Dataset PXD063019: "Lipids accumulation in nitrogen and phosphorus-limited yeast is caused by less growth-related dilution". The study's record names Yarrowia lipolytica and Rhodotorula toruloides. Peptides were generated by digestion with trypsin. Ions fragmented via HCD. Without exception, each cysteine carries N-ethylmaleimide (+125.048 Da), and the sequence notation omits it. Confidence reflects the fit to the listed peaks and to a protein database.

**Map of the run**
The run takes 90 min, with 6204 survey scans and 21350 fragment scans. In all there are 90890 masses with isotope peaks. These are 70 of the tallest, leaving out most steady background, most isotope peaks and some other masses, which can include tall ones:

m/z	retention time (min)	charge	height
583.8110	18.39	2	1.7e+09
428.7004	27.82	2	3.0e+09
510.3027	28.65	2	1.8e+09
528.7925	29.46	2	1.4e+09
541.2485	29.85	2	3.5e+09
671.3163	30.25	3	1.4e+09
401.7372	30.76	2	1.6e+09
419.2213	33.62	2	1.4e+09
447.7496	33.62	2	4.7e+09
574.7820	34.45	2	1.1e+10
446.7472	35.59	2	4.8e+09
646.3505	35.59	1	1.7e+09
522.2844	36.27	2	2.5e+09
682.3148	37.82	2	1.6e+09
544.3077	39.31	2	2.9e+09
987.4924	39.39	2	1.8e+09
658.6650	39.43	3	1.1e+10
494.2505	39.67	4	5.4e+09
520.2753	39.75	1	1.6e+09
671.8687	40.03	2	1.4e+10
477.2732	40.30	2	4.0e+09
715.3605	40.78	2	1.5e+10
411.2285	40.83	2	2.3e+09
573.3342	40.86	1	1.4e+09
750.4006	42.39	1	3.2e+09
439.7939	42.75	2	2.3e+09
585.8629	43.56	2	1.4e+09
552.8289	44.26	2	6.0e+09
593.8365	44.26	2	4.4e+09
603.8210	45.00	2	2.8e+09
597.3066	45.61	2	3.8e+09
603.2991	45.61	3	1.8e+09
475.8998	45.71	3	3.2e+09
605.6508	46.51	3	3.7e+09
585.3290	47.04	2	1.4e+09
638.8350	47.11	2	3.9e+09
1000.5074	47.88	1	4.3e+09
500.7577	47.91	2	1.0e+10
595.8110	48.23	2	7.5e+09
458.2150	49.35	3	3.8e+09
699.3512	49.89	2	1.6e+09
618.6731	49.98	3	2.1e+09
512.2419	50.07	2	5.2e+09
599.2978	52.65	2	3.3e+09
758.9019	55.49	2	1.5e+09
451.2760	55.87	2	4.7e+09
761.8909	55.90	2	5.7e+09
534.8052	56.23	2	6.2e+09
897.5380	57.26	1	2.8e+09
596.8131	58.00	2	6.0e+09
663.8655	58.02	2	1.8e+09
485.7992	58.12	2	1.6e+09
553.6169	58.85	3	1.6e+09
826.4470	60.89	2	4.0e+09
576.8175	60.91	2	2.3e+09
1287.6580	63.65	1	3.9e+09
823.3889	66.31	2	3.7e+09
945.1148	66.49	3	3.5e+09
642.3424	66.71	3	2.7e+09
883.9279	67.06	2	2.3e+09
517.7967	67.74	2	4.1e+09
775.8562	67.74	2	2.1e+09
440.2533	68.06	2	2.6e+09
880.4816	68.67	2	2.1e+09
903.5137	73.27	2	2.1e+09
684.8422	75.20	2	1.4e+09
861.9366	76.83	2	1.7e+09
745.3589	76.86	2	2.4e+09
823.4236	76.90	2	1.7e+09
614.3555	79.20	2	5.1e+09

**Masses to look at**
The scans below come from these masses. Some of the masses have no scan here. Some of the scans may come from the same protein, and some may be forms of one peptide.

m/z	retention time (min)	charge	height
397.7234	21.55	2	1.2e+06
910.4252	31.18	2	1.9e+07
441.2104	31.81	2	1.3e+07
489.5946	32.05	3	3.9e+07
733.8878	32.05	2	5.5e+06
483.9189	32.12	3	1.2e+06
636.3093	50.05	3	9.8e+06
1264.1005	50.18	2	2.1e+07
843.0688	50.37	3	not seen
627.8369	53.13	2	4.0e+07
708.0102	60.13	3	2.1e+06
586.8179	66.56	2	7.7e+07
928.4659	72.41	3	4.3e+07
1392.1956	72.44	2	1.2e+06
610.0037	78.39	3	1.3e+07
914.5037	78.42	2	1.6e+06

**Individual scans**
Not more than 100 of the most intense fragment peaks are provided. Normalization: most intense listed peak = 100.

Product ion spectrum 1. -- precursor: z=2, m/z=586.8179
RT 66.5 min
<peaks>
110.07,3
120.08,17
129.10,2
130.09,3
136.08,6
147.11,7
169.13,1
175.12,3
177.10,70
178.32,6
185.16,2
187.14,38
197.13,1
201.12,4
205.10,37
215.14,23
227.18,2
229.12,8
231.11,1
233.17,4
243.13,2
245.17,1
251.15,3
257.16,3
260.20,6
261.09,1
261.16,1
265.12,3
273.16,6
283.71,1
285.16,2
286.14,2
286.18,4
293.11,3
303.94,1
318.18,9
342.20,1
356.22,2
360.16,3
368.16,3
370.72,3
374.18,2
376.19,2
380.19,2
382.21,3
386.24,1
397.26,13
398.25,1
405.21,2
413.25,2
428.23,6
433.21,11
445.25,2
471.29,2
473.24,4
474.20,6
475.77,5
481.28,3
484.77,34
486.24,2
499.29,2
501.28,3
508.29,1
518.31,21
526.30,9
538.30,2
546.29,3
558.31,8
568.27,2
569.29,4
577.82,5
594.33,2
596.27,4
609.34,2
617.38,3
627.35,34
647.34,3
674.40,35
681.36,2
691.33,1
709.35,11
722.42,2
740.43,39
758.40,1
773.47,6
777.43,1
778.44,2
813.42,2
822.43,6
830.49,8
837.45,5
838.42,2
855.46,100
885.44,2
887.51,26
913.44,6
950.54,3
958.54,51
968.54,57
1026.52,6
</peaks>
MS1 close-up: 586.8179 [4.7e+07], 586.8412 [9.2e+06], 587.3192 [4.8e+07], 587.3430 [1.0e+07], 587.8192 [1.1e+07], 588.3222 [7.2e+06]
Matched peaks: immonium H at 110.07 | immonium F at 120.08 | y1-H2O at 129.10 | y1-NH3 at 130.09 | y1 at 147.11 | a2 at 177.10 | int(LD-CO) at 201.12 | b2 at 205.10 | int(LD) at 229.12 | int(HL) at 251.15 | y2 at 260.20 | b3 at 318.18 | int(LDL) at 342.20 | int(TEH) at 368.16 | y6^2 at 370.72 | int(FLD) at 376.19 | int(EHL) at 380.19 | y3 at 397.26 | a4 at 405.21 | y7^2 at 428.23 | b4 at 433.21 | y8-H2O^2 at 475.77 | y8^2 at 484.77 | y4-H2O at 508.29 | y4 at 526.30 | b5 at 546.29 | y9^2 at 558.31 | y5-H2O at 609.34 | y5 at 627.35 | b6 at 647.34 | y6-H2O at 722.42 | y6 at 740.43 | y7-H2O at 837.45 | y7 at 855.46 | a8 at 885.44 | b8 at 913.44 | y8-H2O at 950.54 | y8 at 968.54 | b9 at 1026.52
Peptide candidates: {"GFLDLTEHLK": 0.99}
From: SigF-like NTF2-like domain-containing protein (FGENESH: predicted gene_8.244, A0A0K3CHU8)
Probably co-isolated: TLAGGVGVPFVR [z=2] - y1 at 175.12 | b2 at 215.14 | b3 at 286.18 | b6 at 499.29 | y4 at 518.31 | y5 at 617.38 | y6 at 674.40 | y7 at 773.47 | y8 at 830.49 | y9 at 887.51 | y10 at 958.54

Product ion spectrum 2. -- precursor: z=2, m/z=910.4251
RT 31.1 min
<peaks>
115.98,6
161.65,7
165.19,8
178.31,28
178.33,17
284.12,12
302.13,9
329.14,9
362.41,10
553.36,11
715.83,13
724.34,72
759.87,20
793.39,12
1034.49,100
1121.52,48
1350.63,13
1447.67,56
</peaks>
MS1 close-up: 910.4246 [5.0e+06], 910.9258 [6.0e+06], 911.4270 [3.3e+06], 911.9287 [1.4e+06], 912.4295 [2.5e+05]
Matched peaks: b3-H2O at 284.12 | b3 at 302.13 | int(SPSG) at 329.14 | y14-NH3^2 at 715.83 | y14^2 at 724.34 | y15^2 at 759.87 | y7 at 793.39 | y10 at 1034.49 | y11 at 1121.52 | y13 at 1350.63 | y14 at 1447.67
Peptide candidates: {"ATEAPTQSPSGPTAAYDR": 0.90}
From: RHTO0S02e12970g1_1 (RHTO0S_02e12970g, A0A061ARD9)

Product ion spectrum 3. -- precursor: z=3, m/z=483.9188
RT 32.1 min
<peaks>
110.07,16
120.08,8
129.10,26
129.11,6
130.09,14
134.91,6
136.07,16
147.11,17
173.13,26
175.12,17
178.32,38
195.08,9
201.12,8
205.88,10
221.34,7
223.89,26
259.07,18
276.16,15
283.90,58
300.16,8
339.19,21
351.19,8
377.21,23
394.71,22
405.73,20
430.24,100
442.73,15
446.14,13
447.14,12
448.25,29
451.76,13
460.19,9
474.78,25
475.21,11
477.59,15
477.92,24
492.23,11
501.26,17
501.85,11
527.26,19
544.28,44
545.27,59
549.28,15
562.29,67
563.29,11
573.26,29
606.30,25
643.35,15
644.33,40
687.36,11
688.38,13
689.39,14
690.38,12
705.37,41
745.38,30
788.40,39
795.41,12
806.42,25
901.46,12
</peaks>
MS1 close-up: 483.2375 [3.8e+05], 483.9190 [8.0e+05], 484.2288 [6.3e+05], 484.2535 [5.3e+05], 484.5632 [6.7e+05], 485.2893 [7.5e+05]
Matched peaks: immonium H at 110.07 | int(VT-CO) at 173.13 | y1 at 175.12 | int(VT) at 201.12 | y2 at 276.16 | y3 at 377.21 | b8-H2O^2 at 394.71 | y4-H2O at 430.24 | y9-NH3^2 at 442.73 | y4 at 448.25 | prec-H2O^3 at 477.92 | y5-H2O at 527.26 | y5 at 545.27 | b5 at 549.28 | b6 at 606.30 | y6 at 644.33 | b7-H2O at 687.36 | b7 at 705.37 | y7 at 745.38 | b8-H2O at 788.40 | b8 at 806.42 | y9 at 901.46
Peptide candidates: {"SPNHLGVTVN(-nh3)ATTR": 0.70}
From: Proteophosphoglycan ppg4 (FGENESH: predicted gene_15.32, A0A0K3CR01), if the peptide is right

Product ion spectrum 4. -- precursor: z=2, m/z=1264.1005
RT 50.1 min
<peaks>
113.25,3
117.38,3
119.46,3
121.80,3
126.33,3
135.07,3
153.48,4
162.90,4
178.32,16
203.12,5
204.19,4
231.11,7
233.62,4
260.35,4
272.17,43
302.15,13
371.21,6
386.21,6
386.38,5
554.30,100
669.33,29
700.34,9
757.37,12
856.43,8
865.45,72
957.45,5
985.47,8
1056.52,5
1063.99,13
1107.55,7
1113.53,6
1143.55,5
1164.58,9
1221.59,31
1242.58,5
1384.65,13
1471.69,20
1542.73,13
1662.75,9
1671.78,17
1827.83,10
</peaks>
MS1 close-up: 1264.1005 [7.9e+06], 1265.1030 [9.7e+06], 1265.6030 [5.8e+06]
Matched peaks: a2 at 203.12 | b2 at 231.11 | y2 at 272.17 | b3 at 302.15 | y3 at 386.21 | y5 at 554.30 | y6 at 669.33 | b9 at 700.34 | b10 at 757.37 | b11 at 856.43 | y8 at 865.45 | b12 at 985.47 | b13 at 1056.52 | y24^2 at 1063.99 | y11 at 1107.55 | y25^2 at 1113.53 | b14 at 1143.55 | y12 at 1164.58 | y13 at 1221.59 | y14 at 1384.65 | y15 at 1471.69 | y16 at 1542.73 | b20 at 1662.75 | y17 at 1671.78 | y19 at 1827.83
Peptide candidates: {"VMAVGGGGAGVEASYGGGGQPVDPANPR": 0.99}
From: Complex 1 LYR protein domain-containing protein (FGENESH: predicted gene_8.187, A0A0K3CMS8)

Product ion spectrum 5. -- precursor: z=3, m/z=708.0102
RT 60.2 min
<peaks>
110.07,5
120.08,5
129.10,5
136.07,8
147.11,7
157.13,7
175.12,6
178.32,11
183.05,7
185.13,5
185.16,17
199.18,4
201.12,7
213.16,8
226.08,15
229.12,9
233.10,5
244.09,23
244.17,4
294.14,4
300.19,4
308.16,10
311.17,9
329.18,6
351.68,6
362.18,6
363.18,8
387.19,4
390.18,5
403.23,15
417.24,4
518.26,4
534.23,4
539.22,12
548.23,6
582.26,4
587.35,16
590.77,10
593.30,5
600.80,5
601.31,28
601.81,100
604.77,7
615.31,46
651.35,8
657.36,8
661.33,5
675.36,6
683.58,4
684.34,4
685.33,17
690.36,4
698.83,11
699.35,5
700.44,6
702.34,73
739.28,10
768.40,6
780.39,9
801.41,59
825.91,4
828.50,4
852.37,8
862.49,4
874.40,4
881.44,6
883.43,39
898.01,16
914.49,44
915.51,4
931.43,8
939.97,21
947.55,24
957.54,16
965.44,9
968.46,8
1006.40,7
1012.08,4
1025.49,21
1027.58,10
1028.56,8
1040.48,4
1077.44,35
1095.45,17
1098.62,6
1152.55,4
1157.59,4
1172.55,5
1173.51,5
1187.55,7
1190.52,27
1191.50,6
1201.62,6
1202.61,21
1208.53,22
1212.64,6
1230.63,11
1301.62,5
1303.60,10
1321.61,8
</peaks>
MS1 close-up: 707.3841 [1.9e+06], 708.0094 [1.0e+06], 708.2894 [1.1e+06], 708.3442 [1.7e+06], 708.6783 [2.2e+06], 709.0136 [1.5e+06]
Matched peaks: immonium H at 110.07 | y1-H2O at 129.10 | y1 at 147.11 | int(IV-CO) at 185.16 | y2-NH3 at 201.12 | int(IV) at 213.16 | b2-H2O at 226.08 | int(ID) at 229.12 | b2 at 244.09 | int(IVS) at 300.19 | y7^2 at 308.16 | a3 at 329.18 | y8^2 at 351.68 | y5 at 403.23 | y6 at 518.26 | b9-H2O^2 at 539.22 | b9^2 at 548.23 | b10^2 at 604.77 | y7 at 615.31 | y14^2 at 675.36 | y8-H2O at 684.34 | y8 at 702.34 | y15^2 at 768.40 | y9 at 801.41 | y16^2 at 825.91 | y17^2 at 883.43 | y10 at 914.49 | y18^2 at 939.97 | b8-H2O at 1006.40 | y11 at 1027.58 | b9-H2O at 1077.44 | b9 at 1095.45 | y12 at 1098.62 | b10-H2O at 1190.52 | b10-NH3 at 1191.50 | b10 at 1208.53 | b11-H2O at 1303.60 | b11 at 1321.61
Peptide candidates: {"ENIDDWHNAIIVSPDAGGAK": 0.99}
From: ribose-phosphate diphosphokinase (RHTO0S_04e01794g, A0A061AWN5)
Probably co-isolated: LADSAEQLGLLER [z=2] - y1 at 175.12 | b2 at 185.13 | b4 at 387.19 | y3 at 417.24 | y5 at 587.35 | y6 at 700.44 | y8 at 957.54 | y11 at 1230.63

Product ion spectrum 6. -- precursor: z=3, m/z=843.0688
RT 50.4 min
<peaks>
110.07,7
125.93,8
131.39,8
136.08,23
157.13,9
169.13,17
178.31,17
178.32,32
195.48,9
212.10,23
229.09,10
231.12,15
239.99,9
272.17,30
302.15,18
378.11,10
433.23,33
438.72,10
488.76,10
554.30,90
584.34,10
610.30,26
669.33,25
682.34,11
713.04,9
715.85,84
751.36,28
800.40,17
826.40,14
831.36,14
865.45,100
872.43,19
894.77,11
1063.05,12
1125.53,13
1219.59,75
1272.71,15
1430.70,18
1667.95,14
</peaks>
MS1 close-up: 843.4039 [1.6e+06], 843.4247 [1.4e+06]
Same neutral mass as scan 4, in a different charge state and at about the same time. Recurring here: scan 4's b2, b3, y2, y5, y6 and y8.
Matched peaks: immonium Y at 136.08 | int(NP) at 212.10 | b2 at 231.12 | y2 at 272.17 | b3 at 302.15 | y8^2 at 433.23 | y5 at 554.30 | y6 at 669.33 | b9-H2O at 682.34 | y7-NH3 at 751.36 | y8 at 865.45 | b14-H2O at 1125.53
Peptide candidates: {"VMAVGGGGAGVEASYGGGGQPVDPANPR": 0.60}
From: Complex 1 LYR protein domain-containing protein (FGENESH: predicted gene_8.187, A0A0K3CMS8), if the peptide is right

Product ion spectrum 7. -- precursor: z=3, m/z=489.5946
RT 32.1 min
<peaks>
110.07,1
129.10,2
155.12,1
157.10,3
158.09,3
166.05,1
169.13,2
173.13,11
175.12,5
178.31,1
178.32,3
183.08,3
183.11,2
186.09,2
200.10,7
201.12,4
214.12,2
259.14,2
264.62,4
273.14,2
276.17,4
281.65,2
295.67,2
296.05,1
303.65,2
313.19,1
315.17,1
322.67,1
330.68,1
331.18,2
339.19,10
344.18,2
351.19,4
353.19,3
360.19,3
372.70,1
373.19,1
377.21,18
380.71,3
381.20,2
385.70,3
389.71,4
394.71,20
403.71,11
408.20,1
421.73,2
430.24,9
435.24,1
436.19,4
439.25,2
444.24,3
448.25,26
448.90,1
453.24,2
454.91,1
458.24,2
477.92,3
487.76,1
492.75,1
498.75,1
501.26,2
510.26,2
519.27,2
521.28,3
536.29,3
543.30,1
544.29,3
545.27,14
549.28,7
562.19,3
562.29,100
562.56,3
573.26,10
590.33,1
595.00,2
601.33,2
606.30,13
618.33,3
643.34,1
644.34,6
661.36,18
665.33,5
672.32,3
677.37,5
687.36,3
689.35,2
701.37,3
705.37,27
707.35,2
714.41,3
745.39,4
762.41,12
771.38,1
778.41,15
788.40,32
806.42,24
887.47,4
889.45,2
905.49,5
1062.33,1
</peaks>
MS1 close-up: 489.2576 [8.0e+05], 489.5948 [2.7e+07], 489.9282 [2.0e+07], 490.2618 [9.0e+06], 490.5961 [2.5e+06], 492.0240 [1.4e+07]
Matched peaks: immonium H at 110.07 | a2 at 157.10 | y1-NH3 at 158.09 | int(VT-CO) at 173.13 | y1 at 175.12 | int(VT-H2O) at 183.11 | int(NA) at 186.09 | int(VT) at 201.12 | int(VN) at 214.12 | y2-NH3 at 259.14 | y5-NH3^2 at 273.14 | y2 at 276.17 | y5^2 at 281.65 | b6^2 at 303.65 | int(TVN) at 315.17 | y6-NH3^2 at 322.67 | y6^2 at 331.18 | b7-H2O^2 at 344.18 | b7^2 at 353.19 | y3-NH3 at 360.19 | y7-NH3^2 at 373.19 | y3 at 377.21 | b8-H2O^2 at 394.71 | b8^2 at 403.71 | a4 at 408.20 | y4-H2O at 430.24 | b4 at 436.19 | b9-H2O^2 at 444.24 | y4 at 448.25 | b9^2 at 453.24 | b10-H2O^2 at 501.26 | b10^2 at 510.26 | int(PNHLG) at 519.27 | a5 at 521.28 | y5-H2O at 544.29 | y5-NH3 at 545.27 | b5 at 549.28 | y5 at 562.29 | b6 at 606.30 | int(PNHLGV) at 618.33 | y6-H2O at 643.34 | y6-NH3 at 644.34 | y6 at 661.36 | a7 at 677.37 | b7-H2O at 687.36 | b7 at 705.37 | y7-NH3 at 745.39 | y7 at 762.41 | a8 at 778.41 | b8-H2O at 788.40 | b8 at 806.42 | b9-H2O at 887.47 | b9 at 905.49
Peptide candidates: {"SPNHLGVTVNATTR": 0.99}
From: Proteophosphoglycan ppg4 (FGENESH: predicted gene_15.32, A0A0K3CR01)

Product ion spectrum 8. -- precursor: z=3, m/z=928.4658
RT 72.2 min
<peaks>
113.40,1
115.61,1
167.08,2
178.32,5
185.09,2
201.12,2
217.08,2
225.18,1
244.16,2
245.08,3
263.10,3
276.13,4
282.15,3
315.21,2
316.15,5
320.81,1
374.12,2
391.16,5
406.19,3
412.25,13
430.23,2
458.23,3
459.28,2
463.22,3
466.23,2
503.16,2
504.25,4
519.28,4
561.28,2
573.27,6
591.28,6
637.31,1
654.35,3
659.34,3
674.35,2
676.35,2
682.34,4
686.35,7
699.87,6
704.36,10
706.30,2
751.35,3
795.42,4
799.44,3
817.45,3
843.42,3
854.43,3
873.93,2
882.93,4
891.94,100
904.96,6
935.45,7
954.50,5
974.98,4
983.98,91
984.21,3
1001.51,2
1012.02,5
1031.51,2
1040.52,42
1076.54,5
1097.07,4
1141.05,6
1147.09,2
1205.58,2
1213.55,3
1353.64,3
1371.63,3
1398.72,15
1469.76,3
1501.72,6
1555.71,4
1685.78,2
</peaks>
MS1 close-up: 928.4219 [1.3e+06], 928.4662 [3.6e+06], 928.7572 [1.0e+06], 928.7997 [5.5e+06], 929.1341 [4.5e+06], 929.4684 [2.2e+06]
Matched peaks: int(PS-H2O) at 167.08 | int(PS) at 185.09 | b2 at 201.12 | int(DF) at 263.10 | int(FQ) at 276.13 | int(PSP) at 282.15 | y3 at 315.21 | b3 at 316.15 | int(DFQ) at 391.16 | y4 at 412.25 | b4 at 463.22 | int(PSPPS) at 466.23 | int(LDFQ) at 504.25 | b5-H2O at 573.27 | b5 at 591.28 | b6-H2O at 686.35 | b6 at 704.36 | y15^2 at 751.35 | b7-H2O at 799.44 | b7 at 817.45 | y17^2 at 843.42 | y18-H2O^2 at 882.93 | y18^2 at 891.94 | y19^2 at 935.45 | y20-H2O^2 at 974.98 | y20^2 at 983.98 | b9 at 1001.51 | y21-H2O^2 at 1031.51 | y21^2 at 1040.52 | y22^2 at 1097.07 | y15 at 1501.72
Peptide candidates: {"SLDFQILPSPPSPSTSSSYAATHPPAK": 0.90}
From: 3' exoribonuclease family, domain 1-domain containing protein (FGENESH: predicted gene_13.273, A0A0K3CPF4)

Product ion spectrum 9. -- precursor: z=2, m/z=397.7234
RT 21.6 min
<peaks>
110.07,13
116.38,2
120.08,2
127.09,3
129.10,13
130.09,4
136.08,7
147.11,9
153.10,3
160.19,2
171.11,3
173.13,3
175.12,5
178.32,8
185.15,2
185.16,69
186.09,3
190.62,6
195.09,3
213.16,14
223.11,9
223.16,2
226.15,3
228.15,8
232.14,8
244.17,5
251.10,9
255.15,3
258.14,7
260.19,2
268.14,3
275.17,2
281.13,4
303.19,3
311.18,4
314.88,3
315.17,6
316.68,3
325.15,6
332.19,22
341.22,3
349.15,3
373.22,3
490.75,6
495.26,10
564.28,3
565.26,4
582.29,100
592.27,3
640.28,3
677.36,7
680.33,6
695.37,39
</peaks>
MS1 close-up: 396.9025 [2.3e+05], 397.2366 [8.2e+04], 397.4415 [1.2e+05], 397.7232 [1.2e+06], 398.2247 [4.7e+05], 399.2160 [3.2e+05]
Matched peaks: y1-H2O at 129.10 | y1-NH3 at 130.09 | immonium Y at 136.08 | y1 at 147.11 | a2 at 185.16 | int(GQ) at 186.09 | b2 at 213.16 | int(SY-CO) at 223.11 | int(SY) at 251.10 | y2-NH3 at 258.14 | y2 at 275.17 | y3-NH3 at 315.17 | y3 at 332.19 | int(YGQ) at 349.15 | y4 at 495.26 | y5-H2O at 564.28 | y5-NH3 at 565.26 | y5 at 582.29 | y6-H2O at 677.36 | y6 at 695.37
Peptide candidates: {"VLSYGQK": 0.99}
From: SigF-like NTF2-like domain-containing protein (FGENESH: predicted gene_8.244, A0A0K3CHU8)

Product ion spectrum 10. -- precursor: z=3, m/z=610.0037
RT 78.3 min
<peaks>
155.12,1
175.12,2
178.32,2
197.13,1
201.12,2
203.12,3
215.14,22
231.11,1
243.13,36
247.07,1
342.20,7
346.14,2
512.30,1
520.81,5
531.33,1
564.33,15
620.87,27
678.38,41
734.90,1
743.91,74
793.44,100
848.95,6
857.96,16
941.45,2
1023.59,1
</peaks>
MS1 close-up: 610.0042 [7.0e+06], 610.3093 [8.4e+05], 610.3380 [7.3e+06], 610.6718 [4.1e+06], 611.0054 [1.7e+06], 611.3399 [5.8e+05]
Matched peaks: y1 at 175.12 | int(PV) at 197.13 | int(IS) at 201.12 | int(VM-CO) at 203.12 | a2 at 215.14 | int(VM) at 231.11 | b2 at 243.13 | int(MD) at 247.07 | b3 at 342.20 | int(VMD) at 346.14 | y9-NH3^2 at 512.30 | y9^2 at 520.81 | y4 at 531.33 | y10^2 at 564.33 | y11^2 at 620.87 | y12^2 at 678.38 | y13-H2O^2 at 734.90 | y13^2 at 743.91 | y14^2 at 793.44 | y15-H2O^2 at 848.95 | y15^2 at 857.96 | y9-NH3 at 1023.59
Peptide candidates: {"LEVMDISPVLAESIRR": 0.99}
From: ribose-phosphate diphosphokinase (RHTO0S_04e01794g, A0A061AWN5)

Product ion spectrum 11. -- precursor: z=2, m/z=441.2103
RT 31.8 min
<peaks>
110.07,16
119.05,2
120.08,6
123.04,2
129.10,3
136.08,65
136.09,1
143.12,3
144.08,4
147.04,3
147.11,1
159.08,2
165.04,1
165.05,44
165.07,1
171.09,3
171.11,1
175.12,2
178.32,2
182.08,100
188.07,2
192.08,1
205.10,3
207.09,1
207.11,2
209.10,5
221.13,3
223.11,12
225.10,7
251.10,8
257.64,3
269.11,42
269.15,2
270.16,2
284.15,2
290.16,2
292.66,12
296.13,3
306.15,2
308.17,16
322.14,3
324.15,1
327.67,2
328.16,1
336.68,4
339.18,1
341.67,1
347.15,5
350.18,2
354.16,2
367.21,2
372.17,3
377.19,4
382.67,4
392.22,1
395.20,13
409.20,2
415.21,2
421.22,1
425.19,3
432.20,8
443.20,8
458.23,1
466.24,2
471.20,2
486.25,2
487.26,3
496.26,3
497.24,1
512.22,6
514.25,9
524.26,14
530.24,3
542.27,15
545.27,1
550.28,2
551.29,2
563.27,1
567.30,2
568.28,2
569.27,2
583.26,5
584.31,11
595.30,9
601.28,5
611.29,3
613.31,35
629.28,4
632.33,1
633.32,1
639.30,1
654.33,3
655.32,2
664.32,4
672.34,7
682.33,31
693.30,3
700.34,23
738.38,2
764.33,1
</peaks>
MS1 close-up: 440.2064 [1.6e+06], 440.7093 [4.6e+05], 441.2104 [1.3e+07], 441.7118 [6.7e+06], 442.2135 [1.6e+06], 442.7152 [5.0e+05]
Matched peaks: immonium H at 110.07 | immonium F at 120.08 | immonium Y at 136.08 | a2 at 143.12 | int(AS) at 159.08 | b2 at 171.11 | y1 at 182.08 | int(HS-H2O) at 207.09 | int(AH) at 209.10 | int(HS) at 225.10 | y2-H2O at 251.10 | y2 at 269.11 | b3-H2O at 290.16 | int(AHS) at 296.13 | b3 at 308.17 | y3-H2O at 322.14 | b7-H2O^2 at 341.67 | y6-H2O^2 at 347.15 | int(HSF-H2O) at 354.16 | a4 at 367.21 | int(HSF) at 372.17 | b4-H2O at 377.19 | y7-H2O^2 at 382.67 | b4 at 395.20 | prec-H2O^2 at 432.20 | int(AHSF) at 443.20 | b5-H2O at 524.26 | b5 at 542.27 | b6-H2O at 595.30 | b6 at 613.31 | a7 at 672.34 | b7-H2O at 682.33 | y6-H2O at 693.30 | b7 at 700.34 | y7-H2O at 764.33
Peptide candidates: {"VAHSFASY": 0.99}
From: Complex 1 LYR protein domain-containing protein (FGENESH: predicted gene_8.187, A0A0K3CMS8)

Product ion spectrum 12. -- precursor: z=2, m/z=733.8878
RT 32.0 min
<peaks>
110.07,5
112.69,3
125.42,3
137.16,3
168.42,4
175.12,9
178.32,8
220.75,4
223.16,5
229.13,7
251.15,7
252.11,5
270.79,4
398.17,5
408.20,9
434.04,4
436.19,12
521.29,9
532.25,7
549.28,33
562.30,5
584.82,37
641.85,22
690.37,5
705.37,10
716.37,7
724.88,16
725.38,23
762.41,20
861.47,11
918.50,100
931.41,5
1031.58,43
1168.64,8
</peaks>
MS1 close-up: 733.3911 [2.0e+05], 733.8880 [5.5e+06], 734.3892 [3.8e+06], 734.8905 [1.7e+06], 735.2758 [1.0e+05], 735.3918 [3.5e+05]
Same neutral mass as scan 7, in a different charge state and at about the same time. Shared peaks include that scan's b4, b5, b7, y1, y5 and y7.
Matched peaks: immonium H at 110.07 | y1 at 175.12 | int(HL-CO) at 223.16 | int(HL) at 251.15 | int(NH) at 252.11 | a4 at 408.20 | b4 at 436.19 | a5 at 521.29 | b5-NH3 at 532.25 | b5 at 549.28 | y5 at 562.30 | y11^2 at 584.82 | y12^2 at 641.85 | y13^2 at 690.37 | b7 at 705.37 | prec-H2O^2 at 724.88 | prec-NH3^2 at 725.38 | y7 at 762.41 | y8 at 861.47 | y9 at 918.50 | y10 at 1031.58 | y11 at 1168.64
Peptide candidates: {"SPNHLGVTVNATTR": 0.99}
From: Proteophosphoglycan ppg4 (FGENESH: predicted gene_15.32, A0A0K3CR01)

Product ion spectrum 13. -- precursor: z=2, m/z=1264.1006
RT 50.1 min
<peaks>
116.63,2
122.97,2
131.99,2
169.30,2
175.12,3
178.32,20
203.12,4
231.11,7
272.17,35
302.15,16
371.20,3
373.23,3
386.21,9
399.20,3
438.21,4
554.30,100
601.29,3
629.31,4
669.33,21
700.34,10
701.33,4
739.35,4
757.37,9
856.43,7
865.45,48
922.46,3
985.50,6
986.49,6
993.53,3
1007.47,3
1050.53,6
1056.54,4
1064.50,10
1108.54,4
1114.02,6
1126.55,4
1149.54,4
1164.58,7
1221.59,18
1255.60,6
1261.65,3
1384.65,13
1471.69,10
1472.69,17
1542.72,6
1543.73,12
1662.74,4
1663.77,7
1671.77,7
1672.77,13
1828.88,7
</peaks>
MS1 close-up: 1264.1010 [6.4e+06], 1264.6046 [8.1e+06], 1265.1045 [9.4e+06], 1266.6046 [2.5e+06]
The same precursor as scan 4 and at about the same time. Recurring here: scan 4's y6, y8, y12, y13, y14, y15, y16 and y17.
Matched peaks: y1 at 175.12 | a2 at 203.12 | b2 at 231.11 | y2 at 272.17 | b3 at 302.15 | y3 at 386.21 | y5 at 554.30 | b8 at 629.31 | y6 at 669.33 | b9 at 700.34 | b10-H2O at 739.35 | b10 at 757.37 | b11 at 856.43 | y8 at 865.45 | y10 at 1050.53 | y12 at 1164.58 | y13 at 1221.59 | prec-NH3^2 at 1255.60 | y14 at 1384.65 | y15 at 1471.69 | y15+i at 1472.69 | y16 at 1542.72 | b20 at 1662.74 | y17 at 1671.77 | y17+i at 1672.77
Peptide candidates: {"VMAVGGGGAGVEASYGGGGQPVDPANPR": 0.99}
From: Complex 1 LYR protein domain-containing protein (FGENESH: predicted gene_8.187, A0A0K3CMS8)

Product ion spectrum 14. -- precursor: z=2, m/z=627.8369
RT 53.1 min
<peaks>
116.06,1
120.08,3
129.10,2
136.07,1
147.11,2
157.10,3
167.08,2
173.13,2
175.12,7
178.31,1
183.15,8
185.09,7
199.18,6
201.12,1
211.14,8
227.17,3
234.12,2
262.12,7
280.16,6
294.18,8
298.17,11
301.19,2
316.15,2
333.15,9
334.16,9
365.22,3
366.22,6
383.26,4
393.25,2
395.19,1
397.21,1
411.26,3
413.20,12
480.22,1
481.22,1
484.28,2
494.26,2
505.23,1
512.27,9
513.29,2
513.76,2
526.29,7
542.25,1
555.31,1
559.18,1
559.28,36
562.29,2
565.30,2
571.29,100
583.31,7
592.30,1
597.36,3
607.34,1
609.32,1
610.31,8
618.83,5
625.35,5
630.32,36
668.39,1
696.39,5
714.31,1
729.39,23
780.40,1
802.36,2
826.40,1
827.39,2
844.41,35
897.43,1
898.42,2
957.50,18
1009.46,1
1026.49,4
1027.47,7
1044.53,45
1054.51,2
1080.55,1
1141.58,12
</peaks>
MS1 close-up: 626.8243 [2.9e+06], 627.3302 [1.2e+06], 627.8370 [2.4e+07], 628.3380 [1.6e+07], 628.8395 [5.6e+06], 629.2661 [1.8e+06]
Matched peaks: int(PS-CO) at 157.10 | int(PS-H2O) at 167.08 | int(SL-CO) at 173.13 | y1 at 175.12 | a2 at 183.15 | int(PS) at 185.09 | int(SL) at 201.12 | b2 at 211.14 | b3-H2O at 280.16 | b3 at 298.17 | int(SLD) at 316.15 | a4 at 383.26 | b4-H2O at 393.25 | b4 at 411.26 | int(PSLD) at 413.20 | int(PSLDV) at 512.27 | y10-H2O^2 at 513.76 | b5 at 526.29 | y5-NH3 at 542.25 | y5 at 559.28 | y11-H2O^2 at 562.29 | y11^2 at 571.29 | int(PSLDVA) at 583.31 | a6 at 597.36 | b6-H2O at 607.34 | prec-H2O^2 at 618.83 | b6 at 625.35 | y6 at 630.32 | a7 at 668.39 | b7 at 696.39 | y7 at 729.39 | y8-H2O at 826.40 | y8-NH3 at 827.39 | y8 at 844.41 | y9 at 957.50 | y10 at 1044.53 | b11 at 1080.55 | y11 at 1141.58
Peptide candidates: {"IPSLDVAPATDR": 0.99}
From: Rhomboid-type serine protease (FGENESH: predicted gene_8.214, A0A0K3CHS6)

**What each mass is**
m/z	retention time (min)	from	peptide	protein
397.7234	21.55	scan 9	VLSYGQK	SigF-like NTF2-like domain-containing protein (A0A0K3CHU8)
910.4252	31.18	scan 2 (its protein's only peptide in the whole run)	ATEAPTQSPSGPTAAYDR	RHTO0S02e12970g1_1 (A0A061ARD9) (rests on one peptide)
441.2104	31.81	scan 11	VAHSFASY	Complex 1 LYR protein domain-containing protein (A0A0K3CMS8)
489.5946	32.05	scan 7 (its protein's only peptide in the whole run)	SPNHLGVTVNATTR	Proteophosphoglycan ppg4 (A0A0K3CR01) (rests on one peptide)
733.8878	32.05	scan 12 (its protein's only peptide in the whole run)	SPNHLGVTVNATTR	Proteophosphoglycan ppg4 (A0A0K3CR01) (rests on one peptide)
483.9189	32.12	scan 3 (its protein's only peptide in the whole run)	SPNHLGVTVN(-nh3)ATTR (uncertain)	Proteophosphoglycan ppg4 (A0A0K3CR01), if the peptide is right (rests on one peptide)
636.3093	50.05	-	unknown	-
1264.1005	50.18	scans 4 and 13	VMAVGGGGAGVEASYGGGGQPVDPANPR	Complex 1 LYR protein domain-containing protein (A0A0K3CMS8)
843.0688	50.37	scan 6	VMAVGGGGAGVEASYGGGGQPVDPANPR (uncertain)	Complex 1 LYR protein domain-containing protein (A0A0K3CMS8), if the peptide is right
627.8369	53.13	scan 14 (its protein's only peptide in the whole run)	IPSLDVAPATDR	Rhomboid-type serine protease (A0A0K3CHS6) (rests on one peptide)
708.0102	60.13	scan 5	ENIDDWHNAIIVSPDAGGAK	ribose-phosphate diphosphokinase (A0A061AWN5)
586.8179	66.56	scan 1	GFLDLTEHLK	SigF-like NTF2-like domain-containing protein (A0A0K3CHU8)
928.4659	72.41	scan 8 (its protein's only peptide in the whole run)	SLDFQILPSPPSPSTSSSYAATHPPAK	3' exoribonuclease family, domain 1-domain containing protein (A0A0K3CPF4) (rests on one peptide)
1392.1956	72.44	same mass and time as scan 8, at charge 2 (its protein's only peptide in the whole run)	SLDFQILPSPPSPSTSSSYAATHPPAK	3' exoribonuclease family, domain 1-domain containing protein (A0A0K3CPF4) (rests on one peptide)
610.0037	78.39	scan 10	LEVMDISPVLAESIRR	ribose-phosphate diphosphokinase (A0A061AWN5)
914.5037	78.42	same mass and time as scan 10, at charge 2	LEVMDISPVLAESIRR	ribose-phosphate diphosphokinase (A0A061AWN5)

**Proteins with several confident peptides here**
- Scans 1 and 9: 2 peptides of SigF-like NTF2-like domain-containing protein (FGENESH: predicted gene_8.244, A0A0K3CHU8). These scans cover residues 63-69 and 91-100 of its 184 residues.
- Scans 4, 11 and 13: 2 peptides of Complex 1 LYR protein domain-containing protein (FGENESH: predicted gene_8.187, A0A0K3CMS8). These scans cover residues 39-46 and 153-180 of its 184 residues. Scan 6 may belong here too.
- Scans 5 and 10: 2 peptides of ribose-phosphate diphosphokinase (RHTO0S_04e01794g, A0A061AWN5). These scans cover residues 213-232 and 348-363 of its 375 residues.